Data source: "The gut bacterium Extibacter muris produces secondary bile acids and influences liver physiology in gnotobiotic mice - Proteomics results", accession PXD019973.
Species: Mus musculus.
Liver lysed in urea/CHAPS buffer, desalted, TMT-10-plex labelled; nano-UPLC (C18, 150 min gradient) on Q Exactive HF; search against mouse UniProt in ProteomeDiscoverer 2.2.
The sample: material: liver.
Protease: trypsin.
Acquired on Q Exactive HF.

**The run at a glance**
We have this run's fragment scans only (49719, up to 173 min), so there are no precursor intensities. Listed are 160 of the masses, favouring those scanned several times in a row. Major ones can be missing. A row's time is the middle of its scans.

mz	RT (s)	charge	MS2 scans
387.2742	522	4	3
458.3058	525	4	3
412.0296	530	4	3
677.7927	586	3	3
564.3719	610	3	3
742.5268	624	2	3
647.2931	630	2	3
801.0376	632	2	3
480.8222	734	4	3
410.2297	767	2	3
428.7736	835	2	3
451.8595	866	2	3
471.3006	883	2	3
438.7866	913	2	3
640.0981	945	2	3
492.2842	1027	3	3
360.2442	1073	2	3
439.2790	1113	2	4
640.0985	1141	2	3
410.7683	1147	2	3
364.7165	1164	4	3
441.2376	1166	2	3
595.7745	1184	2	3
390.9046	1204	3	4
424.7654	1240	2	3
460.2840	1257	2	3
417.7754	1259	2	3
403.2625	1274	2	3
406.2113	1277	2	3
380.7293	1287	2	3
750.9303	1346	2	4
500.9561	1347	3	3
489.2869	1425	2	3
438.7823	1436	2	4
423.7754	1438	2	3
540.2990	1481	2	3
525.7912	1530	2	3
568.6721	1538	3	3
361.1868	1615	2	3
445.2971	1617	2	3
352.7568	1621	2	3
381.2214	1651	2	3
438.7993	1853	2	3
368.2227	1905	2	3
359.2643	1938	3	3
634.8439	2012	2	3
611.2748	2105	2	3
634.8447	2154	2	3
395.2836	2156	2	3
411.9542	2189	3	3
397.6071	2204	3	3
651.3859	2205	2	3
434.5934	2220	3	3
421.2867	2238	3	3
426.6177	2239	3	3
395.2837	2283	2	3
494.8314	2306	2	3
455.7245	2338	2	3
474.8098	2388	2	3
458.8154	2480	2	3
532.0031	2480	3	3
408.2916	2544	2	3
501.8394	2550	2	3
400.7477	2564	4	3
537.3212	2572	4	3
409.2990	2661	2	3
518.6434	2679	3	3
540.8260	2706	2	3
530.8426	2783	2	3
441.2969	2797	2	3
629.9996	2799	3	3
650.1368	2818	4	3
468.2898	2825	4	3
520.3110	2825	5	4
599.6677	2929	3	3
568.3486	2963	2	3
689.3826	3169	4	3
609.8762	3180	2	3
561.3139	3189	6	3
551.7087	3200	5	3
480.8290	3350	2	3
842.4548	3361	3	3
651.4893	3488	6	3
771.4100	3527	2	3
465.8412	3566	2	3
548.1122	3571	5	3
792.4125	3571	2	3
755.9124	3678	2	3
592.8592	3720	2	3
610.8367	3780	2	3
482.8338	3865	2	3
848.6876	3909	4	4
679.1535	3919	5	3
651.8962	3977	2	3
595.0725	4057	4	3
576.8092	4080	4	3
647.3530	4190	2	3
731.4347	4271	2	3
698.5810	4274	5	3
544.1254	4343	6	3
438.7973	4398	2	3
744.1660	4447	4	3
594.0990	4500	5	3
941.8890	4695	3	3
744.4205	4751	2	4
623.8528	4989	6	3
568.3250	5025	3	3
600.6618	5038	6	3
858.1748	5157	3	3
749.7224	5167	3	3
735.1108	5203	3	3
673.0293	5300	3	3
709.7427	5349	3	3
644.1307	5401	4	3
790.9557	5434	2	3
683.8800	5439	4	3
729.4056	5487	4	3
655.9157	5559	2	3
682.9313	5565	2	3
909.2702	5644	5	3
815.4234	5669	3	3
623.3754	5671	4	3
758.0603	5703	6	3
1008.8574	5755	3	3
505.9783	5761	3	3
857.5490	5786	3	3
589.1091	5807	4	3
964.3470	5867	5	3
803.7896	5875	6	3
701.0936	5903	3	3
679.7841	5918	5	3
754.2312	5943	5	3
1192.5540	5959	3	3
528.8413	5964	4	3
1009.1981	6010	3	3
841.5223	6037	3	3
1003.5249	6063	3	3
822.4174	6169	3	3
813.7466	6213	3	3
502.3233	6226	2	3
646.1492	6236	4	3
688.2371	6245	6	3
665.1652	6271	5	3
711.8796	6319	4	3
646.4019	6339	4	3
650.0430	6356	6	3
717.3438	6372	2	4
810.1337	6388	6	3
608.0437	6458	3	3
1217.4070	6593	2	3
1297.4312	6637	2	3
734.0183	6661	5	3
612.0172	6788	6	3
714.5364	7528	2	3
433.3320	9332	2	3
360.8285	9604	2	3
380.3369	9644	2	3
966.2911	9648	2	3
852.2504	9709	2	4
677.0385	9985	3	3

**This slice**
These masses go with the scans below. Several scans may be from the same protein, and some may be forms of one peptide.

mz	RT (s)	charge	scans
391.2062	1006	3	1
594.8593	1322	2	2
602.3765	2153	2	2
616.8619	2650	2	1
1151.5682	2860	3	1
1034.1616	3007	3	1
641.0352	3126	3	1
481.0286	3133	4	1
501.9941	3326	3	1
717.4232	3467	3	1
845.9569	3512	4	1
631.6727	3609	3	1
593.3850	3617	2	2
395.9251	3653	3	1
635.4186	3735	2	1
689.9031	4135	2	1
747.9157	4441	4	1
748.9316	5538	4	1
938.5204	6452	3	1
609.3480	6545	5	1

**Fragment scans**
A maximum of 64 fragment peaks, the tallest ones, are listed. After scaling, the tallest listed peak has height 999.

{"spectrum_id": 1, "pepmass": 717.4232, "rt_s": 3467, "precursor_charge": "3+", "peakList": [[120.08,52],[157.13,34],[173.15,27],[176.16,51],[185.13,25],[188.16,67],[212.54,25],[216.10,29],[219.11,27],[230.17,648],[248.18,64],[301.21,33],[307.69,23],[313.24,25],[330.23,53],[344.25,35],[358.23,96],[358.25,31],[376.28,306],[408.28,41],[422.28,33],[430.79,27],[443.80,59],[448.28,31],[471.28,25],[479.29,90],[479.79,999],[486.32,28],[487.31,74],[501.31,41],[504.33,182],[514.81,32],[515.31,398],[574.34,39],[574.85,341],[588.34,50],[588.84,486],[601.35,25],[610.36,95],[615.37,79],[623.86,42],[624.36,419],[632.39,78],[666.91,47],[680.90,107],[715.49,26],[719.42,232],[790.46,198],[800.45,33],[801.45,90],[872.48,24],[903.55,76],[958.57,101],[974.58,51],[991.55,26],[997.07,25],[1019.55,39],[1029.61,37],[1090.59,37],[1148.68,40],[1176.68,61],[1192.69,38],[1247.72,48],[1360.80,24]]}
Putative peptide: [TMT6plex]-QK[TMT6plex]QDAFALASQQK[TMT6plex] [high, 99%]
Assignments: Imm-F = 120.08, AL-CO internal = 157.13, AL internal = 185.13, SQ internal = 216.10, AF internal = 219.11, tag ion = 230.17, a1 = 330.23, b1 = 358.23, b2^2 = 358.25, y1 = 376.28, b3^2 = 422.28, b4-NH3^2 = 471.28, b4^2 = 479.79, y2-H2O = 486.32, y2-NH3 = 487.31, y2 = 504.33, b5^2 = 515.31, y9-NH3^2 = 588.34, b6^2 = 588.84, K[TMT6plex]QD internal = 601.35, y3-NH3 = 615.37, b7^2 = 624.36, y3 = 632.39, b8^2 = 680.90, b2 = 715.49, y4 = 719.42, y5 = 790.46, y6 = 903.55, b4 = 958.57, y7 = 974.58, b5 = 1029.61, a6 = 1148.68, b6 = 1176.68, y9 = 1192.69, b7 = 1247.72, b8 = 1360.80

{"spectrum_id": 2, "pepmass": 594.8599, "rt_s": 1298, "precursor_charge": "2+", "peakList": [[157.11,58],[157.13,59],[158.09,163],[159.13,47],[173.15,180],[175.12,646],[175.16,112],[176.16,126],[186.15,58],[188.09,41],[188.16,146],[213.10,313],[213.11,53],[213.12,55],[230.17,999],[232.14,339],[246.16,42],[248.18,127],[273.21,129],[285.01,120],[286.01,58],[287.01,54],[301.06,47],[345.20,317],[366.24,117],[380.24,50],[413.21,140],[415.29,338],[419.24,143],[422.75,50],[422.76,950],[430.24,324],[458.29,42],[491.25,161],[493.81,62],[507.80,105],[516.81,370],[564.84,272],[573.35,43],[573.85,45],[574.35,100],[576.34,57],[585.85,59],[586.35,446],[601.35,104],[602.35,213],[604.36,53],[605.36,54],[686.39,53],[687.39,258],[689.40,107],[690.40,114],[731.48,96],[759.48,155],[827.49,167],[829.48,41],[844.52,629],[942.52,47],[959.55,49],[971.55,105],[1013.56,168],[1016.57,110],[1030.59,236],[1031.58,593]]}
Putative peptide: [TMT6plex]-DGK[TMT6plex]PSAR [medium, 75%]
Assignments: y1-H2O = 157.11, y1-NH3 = 158.09, y1 = 175.12, tag ion = 230.17, y2 = 246.16, b1 = 345.20, y4-NH3 = 413.21, y6^2 = 422.76, y4 = 430.24, b6^2 = 507.80, p-H2O^2 = 585.85, p-NH3^2 = 586.35, a3 = 731.48, b3 = 759.48, y6-NH3 = 827.49, y6 = 844.52

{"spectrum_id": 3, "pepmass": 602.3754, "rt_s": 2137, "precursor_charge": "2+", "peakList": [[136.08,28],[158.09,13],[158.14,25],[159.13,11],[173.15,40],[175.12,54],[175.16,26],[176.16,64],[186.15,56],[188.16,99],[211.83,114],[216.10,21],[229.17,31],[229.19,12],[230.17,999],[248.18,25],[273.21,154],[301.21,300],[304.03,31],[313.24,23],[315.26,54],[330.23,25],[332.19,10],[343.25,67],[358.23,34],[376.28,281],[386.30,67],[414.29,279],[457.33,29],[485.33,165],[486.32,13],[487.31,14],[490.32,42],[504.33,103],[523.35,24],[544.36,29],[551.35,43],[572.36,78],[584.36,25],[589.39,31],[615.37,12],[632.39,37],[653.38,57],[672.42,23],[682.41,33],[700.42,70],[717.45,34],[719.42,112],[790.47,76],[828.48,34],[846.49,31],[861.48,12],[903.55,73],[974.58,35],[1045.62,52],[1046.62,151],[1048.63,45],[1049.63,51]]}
Compared with scan 1, the neutral mass is about 946.51 Da lighter. Recurring here: that scan's y1, y2, y3, y4, y5 and y6. Moved by the same mass: that scan's b7 to 301.21 (b1 here), b8 to 414.29 (b2 here).
Putative peptide: [TMT6plex]-ALASQQK[TMT6plex] [high, 99%]
Assignments: SQ internal = 216.10, tag ion = 230.17, a1 = 273.21, b1 = 301.21, y1 = 376.28, a2 = 386.30, b2 = 414.29, a3 = 457.33, b3 = 485.33, y2-H2O = 486.32, y2-NH3 = 487.31, y2 = 504.33, a4 = 544.36, b4 = 572.36, y3-NH3 = 615.37, y3 = 632.39, a5 = 672.42, b5-H2O = 682.41, b5 = 700.42, y4 = 719.42, y5 = 790.47, b6 = 828.48, y6 = 903.55

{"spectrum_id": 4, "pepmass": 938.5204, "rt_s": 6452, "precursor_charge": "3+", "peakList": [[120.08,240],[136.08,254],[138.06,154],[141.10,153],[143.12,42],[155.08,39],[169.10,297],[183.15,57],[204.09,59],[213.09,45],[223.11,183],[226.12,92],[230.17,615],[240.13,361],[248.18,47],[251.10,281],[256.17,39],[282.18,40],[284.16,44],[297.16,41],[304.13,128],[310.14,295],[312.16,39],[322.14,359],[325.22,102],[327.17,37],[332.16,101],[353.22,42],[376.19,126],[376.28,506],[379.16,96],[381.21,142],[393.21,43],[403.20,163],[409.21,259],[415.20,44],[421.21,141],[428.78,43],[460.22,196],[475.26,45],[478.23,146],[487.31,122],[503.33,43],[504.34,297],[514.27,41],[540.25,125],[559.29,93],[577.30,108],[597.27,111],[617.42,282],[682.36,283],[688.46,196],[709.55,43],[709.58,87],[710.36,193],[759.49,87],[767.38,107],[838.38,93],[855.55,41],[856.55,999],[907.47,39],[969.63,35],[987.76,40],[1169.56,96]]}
Putative peptide: SYAVVGVPPDVMGIGPAYAIPAALQK[TMT6plex] [fairly high, 85%]
Assignments: Imm-Y = 136.08, PA-CO internal = 141.10, GP internal = 155.08, PA internal = 169.10, PD internal = 213.09, a2 = 223.11, GPA internal = 226.12, tag ion = 230.17, PAA internal = 240.13, b2 = 251.10, VVG internal = 256.17, AIP internal = 282.18, b3-H2O = 304.13, PPD internal = 310.14, PDV internal = 312.16, b3 = 322.14, PAY internal = 332.16, VGVP internal = 353.22, y1 = 376.28, a4 = 393.21, b4-H2O = 403.20, VPPD internal = 409.21, b4 = 421.21, y6^2 = 428.78, y2-NH3 = 487.31, y2 = 504.34, PPDVM internal = 540.25, b6-H2O = 559.29, b6 = 577.30, PPDVMG internal = 597.27, y3 = 617.42, y4 = 688.46, y5 = 759.49, y6 = 856.55, y7 = 969.63

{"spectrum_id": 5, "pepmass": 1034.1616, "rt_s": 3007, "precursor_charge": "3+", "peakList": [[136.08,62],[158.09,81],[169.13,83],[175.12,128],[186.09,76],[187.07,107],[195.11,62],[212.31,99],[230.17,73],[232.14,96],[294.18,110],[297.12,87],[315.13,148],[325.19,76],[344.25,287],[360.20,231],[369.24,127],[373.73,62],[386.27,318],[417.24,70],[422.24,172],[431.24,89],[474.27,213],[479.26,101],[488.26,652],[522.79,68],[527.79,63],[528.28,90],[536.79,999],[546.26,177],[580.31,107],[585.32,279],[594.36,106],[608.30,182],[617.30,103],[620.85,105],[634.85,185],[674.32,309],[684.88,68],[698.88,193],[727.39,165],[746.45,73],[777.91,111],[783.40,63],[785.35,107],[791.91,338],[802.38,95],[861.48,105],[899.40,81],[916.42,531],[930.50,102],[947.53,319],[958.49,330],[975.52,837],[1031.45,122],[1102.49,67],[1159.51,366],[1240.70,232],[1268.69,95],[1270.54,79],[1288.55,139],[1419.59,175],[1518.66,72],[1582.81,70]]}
Putative peptide: [TMT6plex]-RPQYSNPPVQGEVMEGADNQGAGEQGR [high, 99%]
Assignments: Imm-Y = 136.08, y1-NH3 = 158.09, y1 = 175.12, QG internal = 186.09, GE internal = 187.07, PP internal = 195.11, tag ion = 230.17, y2 = 232.14, PPV internal = 294.18, QGE-H2O internal = 297.12, QGE internal = 315.13, PVQ internal = 325.19, y3 = 360.20, b1 = 386.27, b5-H2O^2 = 422.24, b5^2 = 431.24, b6-H2O^2 = 479.26, b6^2 = 488.26, b7-H2O^2 = 527.79, b7-NH3^2 = 528.28, b7^2 = 536.79, y5 = 546.26, b8^2 = 585.32, b3-NH3 = 594.36, PPVQGE internal = 608.30, y6 = 617.30, b9^2 = 634.85, y7 = 674.32, b10^2 = 698.88, b11^2 = 727.39, b12-NH3^2 = 783.40, y8-NH3 = 785.35, b12^2 = 791.91, y8 = 802.38, b5 = 861.48, y9-NH3 = 899.40, y9 = 916.42, a6 = 947.53, b6-NH3 = 958.49, b6 = 975.52, y10 = 1031.45, y11 = 1102.49, y12 = 1159.51, a9 = 1240.70, b9 = 1268.69, y13-H2O = 1270.54, y13 = 1288.55, y14 = 1419.59, y15 = 1518.66, b12 = 1582.81

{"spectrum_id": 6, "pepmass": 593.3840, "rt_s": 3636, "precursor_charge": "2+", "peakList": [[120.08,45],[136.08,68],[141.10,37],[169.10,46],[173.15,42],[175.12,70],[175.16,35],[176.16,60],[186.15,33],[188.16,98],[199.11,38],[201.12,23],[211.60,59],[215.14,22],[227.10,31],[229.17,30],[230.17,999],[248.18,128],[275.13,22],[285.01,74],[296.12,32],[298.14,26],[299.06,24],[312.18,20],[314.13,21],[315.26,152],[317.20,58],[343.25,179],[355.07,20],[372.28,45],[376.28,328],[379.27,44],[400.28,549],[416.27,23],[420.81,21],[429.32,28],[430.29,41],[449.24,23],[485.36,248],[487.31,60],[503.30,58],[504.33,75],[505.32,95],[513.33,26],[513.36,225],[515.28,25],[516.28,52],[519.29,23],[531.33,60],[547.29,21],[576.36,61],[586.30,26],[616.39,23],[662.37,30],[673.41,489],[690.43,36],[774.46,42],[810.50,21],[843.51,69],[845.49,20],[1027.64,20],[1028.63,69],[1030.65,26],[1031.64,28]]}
Putative peptide: [TMT6plex]-LGIPAEK[TMT6plex] [high, 99%]
Assignments: PA-CO internal = 141.10, PA internal = 169.10, tag ion = 230.17, PAE internal = 298.14, a1 = 315.26, b1 = 343.25, a2 = 372.28, y1 = 376.28, b2 = 400.28, a3 = 485.36, y2-H2O = 487.31, y2 = 505.32, b3 = 513.36, y3 = 576.36, y4 = 673.41, b6 = 810.50, y6 = 843.51

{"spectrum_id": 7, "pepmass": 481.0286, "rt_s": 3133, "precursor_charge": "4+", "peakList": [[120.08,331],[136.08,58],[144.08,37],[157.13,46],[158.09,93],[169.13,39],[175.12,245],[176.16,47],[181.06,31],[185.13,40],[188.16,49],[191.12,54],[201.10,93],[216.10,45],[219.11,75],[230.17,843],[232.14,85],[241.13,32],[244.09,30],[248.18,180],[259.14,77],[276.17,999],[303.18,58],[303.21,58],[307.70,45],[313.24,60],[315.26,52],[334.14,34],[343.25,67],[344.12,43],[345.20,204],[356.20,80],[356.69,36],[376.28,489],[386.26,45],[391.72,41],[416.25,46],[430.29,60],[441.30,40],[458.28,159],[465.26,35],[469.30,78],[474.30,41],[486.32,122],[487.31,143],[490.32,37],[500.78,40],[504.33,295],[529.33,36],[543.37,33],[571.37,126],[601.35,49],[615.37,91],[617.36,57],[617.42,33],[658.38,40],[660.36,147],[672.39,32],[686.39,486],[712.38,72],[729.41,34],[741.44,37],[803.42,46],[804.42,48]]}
Compared with scan 1, this peptide measures about 229.16 Da lighter. Shared peaks include scan 1's y1 and y2. Shifted by that mass, divided by the ion's charge: scan 1's b2 to 486.32, b3^2 to 307.70, b4 to 729.41.
Putative peptide: QK[TMT6plex]QDAFALASQQK[TMT6plex] [medium, 80%]
Assignments: Imm-F = 120.08, tag ion = 230.17, b3^2 = 307.70, DAF internal = 334.14, b4-H2O^2 = 356.20, b4-NH3^2 = 356.69, y1 = 376.28, b5-H2O^2 = 391.72, b6-H2O^2 = 465.26, b2-NH3 = 469.30, b2 = 486.32, y2-NH3 = 487.31, b7-H2O^2 = 500.78, y2 = 504.33, K[TMT6plex]QD internal = 601.35, y3-NH3 = 615.37, K[TMT6plex]QDA internal = 672.39, b4-NH3 = 712.38, b4 = 729.41

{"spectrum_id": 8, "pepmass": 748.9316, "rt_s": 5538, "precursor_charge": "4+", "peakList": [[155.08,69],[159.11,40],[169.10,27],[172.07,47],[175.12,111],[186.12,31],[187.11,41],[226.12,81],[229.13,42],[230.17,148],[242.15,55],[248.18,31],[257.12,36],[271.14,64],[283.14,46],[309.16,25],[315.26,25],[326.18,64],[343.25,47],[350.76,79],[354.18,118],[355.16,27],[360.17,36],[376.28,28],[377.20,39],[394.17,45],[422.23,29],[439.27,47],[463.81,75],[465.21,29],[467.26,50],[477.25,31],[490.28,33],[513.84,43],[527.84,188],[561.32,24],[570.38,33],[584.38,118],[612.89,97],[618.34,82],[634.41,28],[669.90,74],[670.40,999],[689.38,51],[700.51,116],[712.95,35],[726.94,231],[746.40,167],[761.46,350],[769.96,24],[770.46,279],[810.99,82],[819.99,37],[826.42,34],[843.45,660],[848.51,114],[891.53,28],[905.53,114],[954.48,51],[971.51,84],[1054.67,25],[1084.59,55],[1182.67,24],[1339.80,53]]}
Putative peptide: [TMT6plex]-LK[TMT6plex]PEQLGDISVGNVLQPGAGAIMAR [high, 99%]
Assignments: PG internal = 155.08, SV-CO internal = 159.11, SV-H2O internal = 169.10, GN internal = 172.07, y1 = 175.12, SV internal = 187.11, QP internal = 226.12, y2-NH3 = 229.13, tag ion = 230.17, QL internal = 242.15, GAGA internal = 257.12, VGN internal = 271.14, QPG internal = 283.14, a1 = 315.26, b1 = 343.25, b2^2 = 350.76, QPGA internal = 354.18, PEQ internal = 355.16, y3-NH3 = 360.17, y3 = 377.20, y9^2 = 422.23, b4^2 = 463.81, PGAGAI internal = 467.26, y4 = 490.28, b5^2 = 527.84, y5 = 561.32, b6^2 = 584.38, b7^2 = 612.89, y6 = 618.34, b8^2 = 670.40, y7 = 689.38, b2 = 700.51, b9^2 = 726.94, y8 = 746.40, b10-H2O^2 = 761.46, b10^2 = 770.46, b11-H2O^2 = 810.99, b11^2 = 819.99, y9-NH3 = 826.42, y9 = 843.45, b12^2 = 848.51, b13^2 = 905.53, y10-NH3 = 954.48, y10 = 971.51, b5 = 1054.67, y11 = 1084.59, b8 = 1339.80

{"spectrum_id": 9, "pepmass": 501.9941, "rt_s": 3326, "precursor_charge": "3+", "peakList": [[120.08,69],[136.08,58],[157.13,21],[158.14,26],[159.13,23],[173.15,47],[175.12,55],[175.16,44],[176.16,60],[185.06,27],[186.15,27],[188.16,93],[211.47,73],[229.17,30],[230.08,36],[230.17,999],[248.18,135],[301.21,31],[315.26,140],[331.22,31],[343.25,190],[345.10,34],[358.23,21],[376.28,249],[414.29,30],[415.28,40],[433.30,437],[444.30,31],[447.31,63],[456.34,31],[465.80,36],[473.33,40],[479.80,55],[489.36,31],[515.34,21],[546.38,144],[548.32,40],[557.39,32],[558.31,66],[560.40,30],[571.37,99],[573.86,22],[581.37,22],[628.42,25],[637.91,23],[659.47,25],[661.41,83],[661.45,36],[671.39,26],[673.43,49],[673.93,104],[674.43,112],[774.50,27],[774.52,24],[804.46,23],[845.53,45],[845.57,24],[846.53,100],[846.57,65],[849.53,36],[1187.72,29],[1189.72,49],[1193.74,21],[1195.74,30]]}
Putative peptide: [TMT6plex]-LK[TMT6plex]EELGK[TMT6plex] [high, 98%]
Assignments: tag ion = 230.17, a1 = 315.26, b1 = 343.25, y1 = 376.28, b3^2 = 415.28, y2 = 433.30, b4^2 = 479.80, y3 = 546.38, y6^2 = 581.37, y5 = 804.46

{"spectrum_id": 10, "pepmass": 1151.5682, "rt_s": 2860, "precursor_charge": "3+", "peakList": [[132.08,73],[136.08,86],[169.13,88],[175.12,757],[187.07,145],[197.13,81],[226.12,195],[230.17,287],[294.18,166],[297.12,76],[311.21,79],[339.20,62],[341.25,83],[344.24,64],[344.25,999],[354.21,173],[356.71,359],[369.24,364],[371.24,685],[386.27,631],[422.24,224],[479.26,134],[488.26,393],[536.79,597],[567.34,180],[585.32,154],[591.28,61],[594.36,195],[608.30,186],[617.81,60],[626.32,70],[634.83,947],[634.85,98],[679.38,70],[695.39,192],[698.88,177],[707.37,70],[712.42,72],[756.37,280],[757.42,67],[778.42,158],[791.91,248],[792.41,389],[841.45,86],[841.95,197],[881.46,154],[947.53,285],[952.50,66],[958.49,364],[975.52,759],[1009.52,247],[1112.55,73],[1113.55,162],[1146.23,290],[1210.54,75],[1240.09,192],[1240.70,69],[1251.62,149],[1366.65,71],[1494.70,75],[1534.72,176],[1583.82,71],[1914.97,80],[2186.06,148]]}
Relative to scan 5, this peptide measures about 352.22 Da heavier. Recurring here: scan 5's b6, b6^2, b7^2, b8^2, b9^2, b10^2, b12^2 and y1. Moved by the same mass: that scan's y3 to 712.42 (y6 here).
Putative peptide: [TMT6plex]-RPQYSNPPVQGEVMEGADNQGAGEQGRPVR [fairly high, 90%]
Assignments: Imm-Y = 136.08, PV-CO internal = 169.13, y1 = 175.12, GE internal = 187.07, PV internal = 197.13, PQ internal = 226.12, tag ion = 230.17, PPV internal = 294.18, y3-NH3 = 354.21, y6^2 = 356.71, y3 = 371.24, b1 = 386.27, b5-H2O^2 = 422.24, b6-H2O^2 = 479.26, b6^2 = 488.26, b7^2 = 536.79, y5-NH3 = 567.34, b8^2 = 585.32, b3-NH3 = 594.36, PPVQGE internal = 608.30, y12-NH3^2 = 626.32, y12^2 = 634.83, b9^2 = 634.85, y6-NH3 = 695.39, b10^2 = 698.88, y6 = 712.42, y15^2 = 756.37, b4-NH3 = 757.42, b12^2 = 791.91, b12^2+i = 792.41, y8-NH3 = 881.46, a6 = 947.53, y9-NH3 = 952.50, b6-NH3 = 958.49, b6 = 975.52, y10-NH3 = 1009.52, y12-NH3 = 1251.62, y13-NH3 = 1366.65, y15-NH3 = 1494.70

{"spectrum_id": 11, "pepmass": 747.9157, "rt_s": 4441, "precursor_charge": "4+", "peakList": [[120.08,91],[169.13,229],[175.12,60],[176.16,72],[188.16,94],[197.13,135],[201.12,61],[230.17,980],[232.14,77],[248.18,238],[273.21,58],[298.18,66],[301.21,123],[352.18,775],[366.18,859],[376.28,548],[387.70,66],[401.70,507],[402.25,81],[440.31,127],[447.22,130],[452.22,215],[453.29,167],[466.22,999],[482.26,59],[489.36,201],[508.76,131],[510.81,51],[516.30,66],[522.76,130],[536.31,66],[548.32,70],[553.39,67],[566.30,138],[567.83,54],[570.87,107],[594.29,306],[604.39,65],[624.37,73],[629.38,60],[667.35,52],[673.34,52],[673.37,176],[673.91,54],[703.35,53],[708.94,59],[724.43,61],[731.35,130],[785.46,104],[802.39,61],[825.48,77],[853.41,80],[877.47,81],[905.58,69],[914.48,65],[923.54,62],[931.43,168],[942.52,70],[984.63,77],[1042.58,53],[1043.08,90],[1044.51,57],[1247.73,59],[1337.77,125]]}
Putative peptide: [TMT6plex]-GC[Carbamidomethyl]FHAEIVPVTTTVLNDK[TMT6plex]GDK[TMT6plex] [high, 99%]
Assignments: Imm-F = 120.08, VP-CO internal = 169.13, VP internal = 197.13, VT internal = 201.12, tag ion = 230.17, PVT internal = 298.18, b4^2 = 366.18, y1 = 376.28, b5^2 = 401.70, b2 = 447.22, y4^2 = 453.29, b6^2 = 466.22, y5^2 = 510.81, b7^2 = 522.76, y3 = 548.32, a3 = 566.30, y6^2 = 567.83, b3 = 594.29, y7^2 = 624.37, y8^2 = 673.91, a4 = 703.35, y9^2 = 724.43, b4 = 731.35, b5 = 802.39, y11^2 = 825.48, y4 = 905.58, y13^2 = 923.54, b6 = 931.43, b7 = 1044.51, y7 = 1247.73

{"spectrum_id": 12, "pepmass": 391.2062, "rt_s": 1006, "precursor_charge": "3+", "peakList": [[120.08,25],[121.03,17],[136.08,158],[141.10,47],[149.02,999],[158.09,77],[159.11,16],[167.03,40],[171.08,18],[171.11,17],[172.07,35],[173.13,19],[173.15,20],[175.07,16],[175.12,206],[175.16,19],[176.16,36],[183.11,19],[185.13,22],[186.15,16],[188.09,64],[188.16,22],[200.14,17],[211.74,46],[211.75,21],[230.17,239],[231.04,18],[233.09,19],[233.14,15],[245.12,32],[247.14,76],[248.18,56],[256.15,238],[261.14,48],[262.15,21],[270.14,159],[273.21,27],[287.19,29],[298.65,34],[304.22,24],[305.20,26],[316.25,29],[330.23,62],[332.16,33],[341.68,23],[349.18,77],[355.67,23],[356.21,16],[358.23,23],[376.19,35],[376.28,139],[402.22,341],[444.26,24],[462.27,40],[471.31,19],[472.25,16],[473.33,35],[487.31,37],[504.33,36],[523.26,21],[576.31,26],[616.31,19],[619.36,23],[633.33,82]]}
Putative peptide: [TMT6plex]-GN[Deamidated]HGNISSR [high, 99%]
Assignments: y1-NH3 = 158.09, y1 = 175.12, tag ion = 230.17, y2-NH3 = 245.12, b3-H2O^2 = 261.14, y2 = 262.15, b3^2 = 270.14, b1 = 287.19, b4^2 = 298.65, y3-NH3 = 332.16, y3 = 349.18, b5^2 = 355.67, b2 = 402.22, y4-H2O = 444.26, y4 = 462.27, y5 = 576.31, y6-NH3 = 616.31, y6 = 633.33

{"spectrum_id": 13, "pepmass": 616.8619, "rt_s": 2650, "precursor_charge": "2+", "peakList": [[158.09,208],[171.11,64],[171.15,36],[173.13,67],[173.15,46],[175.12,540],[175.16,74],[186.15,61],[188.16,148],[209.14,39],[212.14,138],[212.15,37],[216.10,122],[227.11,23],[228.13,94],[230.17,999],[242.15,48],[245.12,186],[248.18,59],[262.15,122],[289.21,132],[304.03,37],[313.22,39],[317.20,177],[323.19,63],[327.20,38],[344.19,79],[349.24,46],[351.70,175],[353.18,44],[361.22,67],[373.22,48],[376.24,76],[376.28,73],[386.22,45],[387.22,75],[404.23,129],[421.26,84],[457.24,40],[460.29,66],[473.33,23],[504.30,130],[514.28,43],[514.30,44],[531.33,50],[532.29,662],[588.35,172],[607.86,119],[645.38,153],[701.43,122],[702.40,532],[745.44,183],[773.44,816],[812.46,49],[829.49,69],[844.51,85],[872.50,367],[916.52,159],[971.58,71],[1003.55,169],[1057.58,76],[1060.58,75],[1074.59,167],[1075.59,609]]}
Putative peptide: [TMT6plex]-SSQIGAVVSR [high, 99%]
Assignments: y1-NH3 = 158.09, IG internal = 171.11, y1 = 175.12, SQ internal = 216.10, GAV internal = 228.13, tag ion = 230.17, QI internal = 242.15, y2-NH3 = 245.12, y2 = 262.15, a1 = 289.21, b1 = 317.20, GAVV internal = 327.20, y3-NH3 = 344.19, y3 = 361.22, a2 = 376.24, b2-H2O = 386.22, b2 = 404.23, y4 = 460.29, a3 = 504.30, b3-H2O = 514.28, y5-NH3 = 514.30, y5 = 531.33, b3 = 532.29, y6 = 588.35, p-H2O^2 = 607.86, b4 = 645.38, y7 = 701.43, b5 = 702.40, a6 = 745.44, b6 = 773.44, y8-NH3 = 812.46, y8 = 829.49, a7 = 844.51, b7 = 872.50, y9 = 916.52, b8 = 971.58

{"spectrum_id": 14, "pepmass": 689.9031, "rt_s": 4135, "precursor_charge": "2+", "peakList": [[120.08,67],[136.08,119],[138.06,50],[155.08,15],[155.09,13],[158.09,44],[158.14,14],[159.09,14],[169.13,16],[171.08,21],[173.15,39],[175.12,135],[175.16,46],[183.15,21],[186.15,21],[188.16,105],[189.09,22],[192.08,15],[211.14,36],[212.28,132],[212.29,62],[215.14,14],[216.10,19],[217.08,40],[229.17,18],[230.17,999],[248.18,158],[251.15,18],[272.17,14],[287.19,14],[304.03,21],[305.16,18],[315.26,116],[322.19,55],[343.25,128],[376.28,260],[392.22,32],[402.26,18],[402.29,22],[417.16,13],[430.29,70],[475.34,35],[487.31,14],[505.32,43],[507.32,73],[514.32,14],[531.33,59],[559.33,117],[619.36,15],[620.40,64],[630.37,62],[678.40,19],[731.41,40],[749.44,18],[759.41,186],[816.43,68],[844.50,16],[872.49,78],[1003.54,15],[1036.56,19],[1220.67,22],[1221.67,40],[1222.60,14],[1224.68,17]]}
Putative peptide: [TMT6plex]-LSEAELMK[TMT6plex] [high, 99%]
Assignments: tag ion = 230.17, a1 = 315.26, b1 = 343.25, y1 = 376.28, a2 = 402.29, SEAE internal = 417.16, b2 = 430.29, y2 = 507.32, a3 = 531.33, b3 = 559.33, y3 = 620.40, b4 = 630.37, a5 = 731.41, y4 = 749.44, b5 = 759.41, a6 = 844.50, b6 = 872.49, b7 = 1003.54, y7 = 1036.56

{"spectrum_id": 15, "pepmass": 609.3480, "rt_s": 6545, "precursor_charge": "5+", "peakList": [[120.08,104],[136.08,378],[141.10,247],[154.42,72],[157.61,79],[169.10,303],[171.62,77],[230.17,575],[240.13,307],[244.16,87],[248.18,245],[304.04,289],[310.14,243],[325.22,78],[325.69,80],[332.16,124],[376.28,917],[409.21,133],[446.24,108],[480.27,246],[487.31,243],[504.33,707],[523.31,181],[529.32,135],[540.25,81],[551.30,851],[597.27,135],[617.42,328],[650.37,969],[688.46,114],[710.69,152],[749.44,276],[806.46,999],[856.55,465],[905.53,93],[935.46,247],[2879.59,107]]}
Compared with scan 4, the neutral mass is about 229.16 Da heavier. Shared peaks include scan 4's y1, y2, y3, y4 and y6. Moved by the same mass: scan 4's b2 to 480.27, b3 to 551.30, b4 to 650.37, b6 to 806.46.
Putative peptide: [TMT6plex]-SYAVVGVPPDVMGIGPAYAIPAALQK[TMT6plex] [fairly high, 90%]
Assignments: Imm-Y = 136.08, PA-CO internal = 141.10, PA internal = 169.10, tag ion = 230.17, PAA internal = 240.13, y2-NH3^2 = 244.16, PPD internal = 310.14, PAY internal = 332.16, y1 = 376.28, VPPD internal = 409.21, b2 = 480.27, y2-NH3 = 487.31, y2 = 504.33, a3 = 523.31, PPDVM internal = 540.25, b3 = 551.30, PPDVMG internal = 597.27, y3 = 617.42, b4 = 650.37, y4 = 688.46, b5 = 749.44, b6 = 806.46, y6 = 856.55, b7 = 905.53

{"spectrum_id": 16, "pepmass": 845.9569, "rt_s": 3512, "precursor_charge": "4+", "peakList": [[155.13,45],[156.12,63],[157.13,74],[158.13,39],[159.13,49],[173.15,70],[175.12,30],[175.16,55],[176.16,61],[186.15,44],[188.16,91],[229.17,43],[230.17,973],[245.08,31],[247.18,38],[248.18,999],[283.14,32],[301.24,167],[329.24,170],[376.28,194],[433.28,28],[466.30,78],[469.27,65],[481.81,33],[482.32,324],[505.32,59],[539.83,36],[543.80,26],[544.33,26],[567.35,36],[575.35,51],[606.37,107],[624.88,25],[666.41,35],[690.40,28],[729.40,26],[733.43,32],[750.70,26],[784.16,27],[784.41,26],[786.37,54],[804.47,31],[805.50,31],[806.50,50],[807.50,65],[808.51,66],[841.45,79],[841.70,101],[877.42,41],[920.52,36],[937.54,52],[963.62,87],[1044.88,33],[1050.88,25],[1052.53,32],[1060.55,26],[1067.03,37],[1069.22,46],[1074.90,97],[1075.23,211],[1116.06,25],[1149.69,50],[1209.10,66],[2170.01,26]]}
Putative peptide: [TMT6plex]-DHM[Oxidation]TVSWK[TMT6plex]APADDGGSPITGYLVEK[TMT6plex] via the M+3 peak [very low, 35%]
Assignments: tag ion = 230.17, y1 = 376.28, y6^2 = 469.27, y2 = 505.32, y8-H2O^2 = 567.35, y9^2 = 624.88, b11-NH3^2 = 841.45, y6-NH3 = 920.52, y6 = 937.54

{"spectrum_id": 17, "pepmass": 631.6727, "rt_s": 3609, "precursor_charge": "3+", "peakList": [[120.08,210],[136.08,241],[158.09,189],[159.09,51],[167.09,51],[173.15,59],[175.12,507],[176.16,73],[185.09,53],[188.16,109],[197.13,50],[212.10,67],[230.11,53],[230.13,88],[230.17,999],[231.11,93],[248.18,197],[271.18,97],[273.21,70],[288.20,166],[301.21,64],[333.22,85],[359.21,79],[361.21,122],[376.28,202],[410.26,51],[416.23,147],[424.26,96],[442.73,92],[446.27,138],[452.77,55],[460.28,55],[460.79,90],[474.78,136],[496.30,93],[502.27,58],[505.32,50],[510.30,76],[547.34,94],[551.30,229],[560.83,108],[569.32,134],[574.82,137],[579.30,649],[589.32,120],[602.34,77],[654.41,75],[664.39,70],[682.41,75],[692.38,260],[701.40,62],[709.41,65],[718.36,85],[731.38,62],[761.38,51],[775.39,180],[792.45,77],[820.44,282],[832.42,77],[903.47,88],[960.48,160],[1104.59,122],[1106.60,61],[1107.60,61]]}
Putative peptide: [TMT6plex]-EGYLQIGATTQQAQR [high, 99%]
Assignments: Imm-Y = 136.08, y1-NH3 = 158.09, y1 = 175.12, GAT-H2O internal = 212.10, GAT internal = 230.11, tag ion = 230.17, b1 = 359.21, b2 = 416.23, y4 = 502.27, a3 = 551.30, b3 = 579.30, a4 = 664.39, b4 = 692.38, y6 = 731.38, a5 = 792.45, b5 = 820.44, y8 = 903.47, y9 = 960.48

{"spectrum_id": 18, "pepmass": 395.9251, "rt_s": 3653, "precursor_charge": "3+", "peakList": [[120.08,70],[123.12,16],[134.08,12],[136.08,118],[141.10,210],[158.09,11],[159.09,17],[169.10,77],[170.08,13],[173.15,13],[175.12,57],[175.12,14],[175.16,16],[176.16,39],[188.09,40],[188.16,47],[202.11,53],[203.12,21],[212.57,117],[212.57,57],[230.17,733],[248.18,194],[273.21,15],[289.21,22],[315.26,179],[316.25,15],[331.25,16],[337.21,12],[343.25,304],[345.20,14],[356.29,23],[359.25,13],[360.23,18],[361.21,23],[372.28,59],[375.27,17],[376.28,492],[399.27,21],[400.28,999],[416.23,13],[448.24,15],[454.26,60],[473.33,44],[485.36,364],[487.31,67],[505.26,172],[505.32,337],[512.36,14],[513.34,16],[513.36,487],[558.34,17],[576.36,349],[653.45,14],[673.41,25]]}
The same neutral mass as scan 6, in a different charge state and at about the same time. Recurring here: that scan's b1, b2, b3, y1, y2, y3 and y4.
Putative peptide: [TMT6plex]-LGIPAEK[TMT6plex] [high, 99%]
Assignments: PA-CO internal = 141.10, PA internal = 169.10, tag ion = 230.17, a1 = 315.26, y4^2 = 337.21, b1 = 343.25, y1-NH3 = 359.25, a2 = 372.28, y1 = 376.28, b2 = 400.28, a3 = 485.36, y2-H2O = 487.31, y2 = 505.32, b3 = 513.36, y3-H2O = 558.34, y3 = 576.36, y4 = 673.41

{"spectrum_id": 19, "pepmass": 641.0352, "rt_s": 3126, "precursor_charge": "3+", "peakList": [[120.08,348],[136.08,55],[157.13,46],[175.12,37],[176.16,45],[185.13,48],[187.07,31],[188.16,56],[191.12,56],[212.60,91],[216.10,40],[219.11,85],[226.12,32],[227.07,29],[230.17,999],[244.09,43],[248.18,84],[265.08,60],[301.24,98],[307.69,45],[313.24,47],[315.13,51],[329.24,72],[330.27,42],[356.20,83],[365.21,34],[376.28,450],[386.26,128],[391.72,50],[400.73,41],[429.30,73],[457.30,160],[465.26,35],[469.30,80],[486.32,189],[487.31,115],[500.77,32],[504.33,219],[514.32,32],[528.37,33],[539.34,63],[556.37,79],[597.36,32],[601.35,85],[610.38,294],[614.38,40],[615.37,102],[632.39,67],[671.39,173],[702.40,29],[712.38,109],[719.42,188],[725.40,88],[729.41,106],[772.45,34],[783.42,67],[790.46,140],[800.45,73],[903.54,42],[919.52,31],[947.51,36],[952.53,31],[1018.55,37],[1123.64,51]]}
Compared with scan 1, the neutral mass is about 229.16 Da lighter. Recurring here: scan 1's y1, y2, y3, y4, y5 and y6. Moved by the same mass, divided by the ion's charge: scan 1's b2 to 486.32, b3^2 to 307.69, b4 to 729.41, b4^2 to 365.21, b5 to 800.45.
Putative peptide: QK[TMT6plex]QDAFALASQQK[TMT6plex] [high, 99%]
Assignments: Imm-F = 120.08, AL-CO internal = 157.13, AL internal = 185.13, DA internal = 187.07, AF-CO internal = 191.12, SQ internal = 216.10, AF internal = 219.11, tag ion = 230.17, QD internal = 244.09, b3^2 = 307.69, QDA internal = 315.13, b4-H2O^2 = 356.20, b4^2 = 365.21, y1 = 376.28, b5-H2O^2 = 391.72, b5^2 = 400.73, b6-H2O^2 = 465.26, b2-NH3 = 469.30, b2 = 486.32, y2-NH3 = 487.31, b7-H2O^2 = 500.77, y2 = 504.33, b3-NH3 = 597.36, K[TMT6plex]QD internal = 601.35, b3 = 614.38, y3-NH3 = 615.37, y3 = 632.39, y4-NH3 = 702.40, b4-NH3 = 712.38, y4 = 719.42, b4 = 729.41, y5-H2O = 772.45, b5-NH3 = 783.42, y5 = 790.46, b5 = 800.45, y6 = 903.54, a6 = 919.52, b6 = 947.51, b7 = 1018.55

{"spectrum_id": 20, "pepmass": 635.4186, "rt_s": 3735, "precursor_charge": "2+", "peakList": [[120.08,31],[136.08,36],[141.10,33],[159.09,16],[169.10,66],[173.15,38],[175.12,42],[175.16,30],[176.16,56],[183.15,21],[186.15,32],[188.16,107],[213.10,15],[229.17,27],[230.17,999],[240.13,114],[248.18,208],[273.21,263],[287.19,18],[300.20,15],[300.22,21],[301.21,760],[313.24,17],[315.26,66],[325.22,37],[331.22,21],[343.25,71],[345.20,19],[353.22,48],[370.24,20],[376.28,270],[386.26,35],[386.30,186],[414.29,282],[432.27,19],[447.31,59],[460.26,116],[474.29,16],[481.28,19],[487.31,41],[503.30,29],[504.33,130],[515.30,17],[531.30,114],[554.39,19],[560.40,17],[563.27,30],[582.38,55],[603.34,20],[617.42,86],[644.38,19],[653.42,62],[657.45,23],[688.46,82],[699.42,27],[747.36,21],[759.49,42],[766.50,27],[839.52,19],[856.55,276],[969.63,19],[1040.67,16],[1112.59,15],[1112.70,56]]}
Compared with scan 4, this peptide measures about 1543.72 Da lighter. The peaks in common include that scan's y1, y2, y3, y4, y5, y6 and y7.
Putative peptide: [TMT6plex]-AIPAALQK[TMT6plex] [high, 99%]
Assignments: PA-CO internal = 141.10, PA internal = 169.10, tag ion = 230.17, PAA internal = 240.13, a1 = 273.21, b1 = 301.21, IPAA internal = 353.22, y1 = 376.28, a2 = 386.30, b2 = 414.29, PAALQ internal = 481.28, y2-NH3 = 487.31, y2 = 504.33, a4 = 554.39, b4 = 582.38, y3 = 617.42, b5 = 653.42, y4 = 688.46, y5 = 759.49, b6 = 766.50, y6-NH3 = 839.52, y6 = 856.55, y7 = 969.63

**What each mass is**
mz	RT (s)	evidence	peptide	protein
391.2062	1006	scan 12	[TMT6plex]-GN[Deamidated]HGNISSR	Acaa1b
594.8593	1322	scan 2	[TMT6plex]-DGK[TMT6plex]PSAR (uncertain)	Pnpo, if the peptide is right
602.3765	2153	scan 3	[TMT6plex]-ALASQQK[TMT6plex]	Acaa1b (or a close relative)
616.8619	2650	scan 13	[TMT6plex]-SSQIGAVVSR	Pnpo
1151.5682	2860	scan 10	[TMT6plex]-RPQYSNPPVQGEVMEGADNQGAGEQGRPVR	Ybx1
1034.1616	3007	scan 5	[TMT6plex]-RPQYSNPPVQGEVMEGADNQGAGEQGR	Ybx1
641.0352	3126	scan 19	QK[TMT6plex]QDAFALASQQK[TMT6plex]	Acaa1b
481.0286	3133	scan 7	QK[TMT6plex]QDAFALASQQK[TMT6plex] (uncertain)	Acaa1b, if the peptide is right
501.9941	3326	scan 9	[TMT6plex]-LK[TMT6plex]EELGK[TMT6plex]	Optn (or a close relative)
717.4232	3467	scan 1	[TMT6plex]-QK[TMT6plex]QDAFALASQQK[TMT6plex]	Acaa1b
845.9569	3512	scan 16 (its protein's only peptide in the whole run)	[TMT6plex]-DHM[Oxidation]TVSWK[TMT6plex]APADDGGSPITGYLVEK[TMT6plex] via the M+3 peak (only a guess)	Ttn, if the peptide is right (rests on one peptide)
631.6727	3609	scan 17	[TMT6plex]-EGYLQIGATTQQAQR	Ces1c
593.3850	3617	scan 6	[TMT6plex]-LGIPAEK[TMT6plex]	Acaa1b (or a close relative)
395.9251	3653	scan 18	[TMT6plex]-LGIPAEK[TMT6plex]	Acaa1b (or a close relative)
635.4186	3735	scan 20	[TMT6plex]-AIPAALQK[TMT6plex]	Acaa1b (or a close relative)
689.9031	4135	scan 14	[TMT6plex]-LSEAELMK[TMT6plex]	Optn
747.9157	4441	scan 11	[TMT6plex]-GC[Carbamidomethyl]FHAEIVPVTTTVLNDK[TMT6plex]GDK[TMT6plex]	Acaa1b
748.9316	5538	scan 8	[TMT6plex]-LK[TMT6plex]PEQLGDISVGNVLQPGAGAIMAR	Acaa1b
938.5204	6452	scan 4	SYAVVGVPPDVMGIGPAYAIPAALQK[TMT6plex]	Acaa1b (or a close relative)
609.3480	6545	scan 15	[TMT6plex]-SYAVVGVPPDVMGIGPAYAIPAALQK[TMT6plex]	Acaa1b (or a close relative)

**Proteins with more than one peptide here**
- Scans 1, 3, 4, 6, 8, 11, 12, 15, 18, 19 and 20: 8 peptides of 3-ketoacyl-CoA thiolase B, peroxisomal (Acaa1b, Q8VCH0). These scans cover residues 78-102, 159-167, 197-209, 217-237, 306-331 and 359-365 of its 424 residues. 4 of the peptides could also come from a close relative. Scan 7 may belong here too.
- Scans 5 and 10: 2 peptides of Y-box-binding protein 1 (Ybx1, P62960). These scans cover residues 203-232 of its 322 residues.
- Scans 9 and 14: 2 peptides of Optineurin (Optn, Q8K3K8). These scans cover residues 107-113 and 323-330 of its 584 residues. 1 of the peptides could also come from a close relative.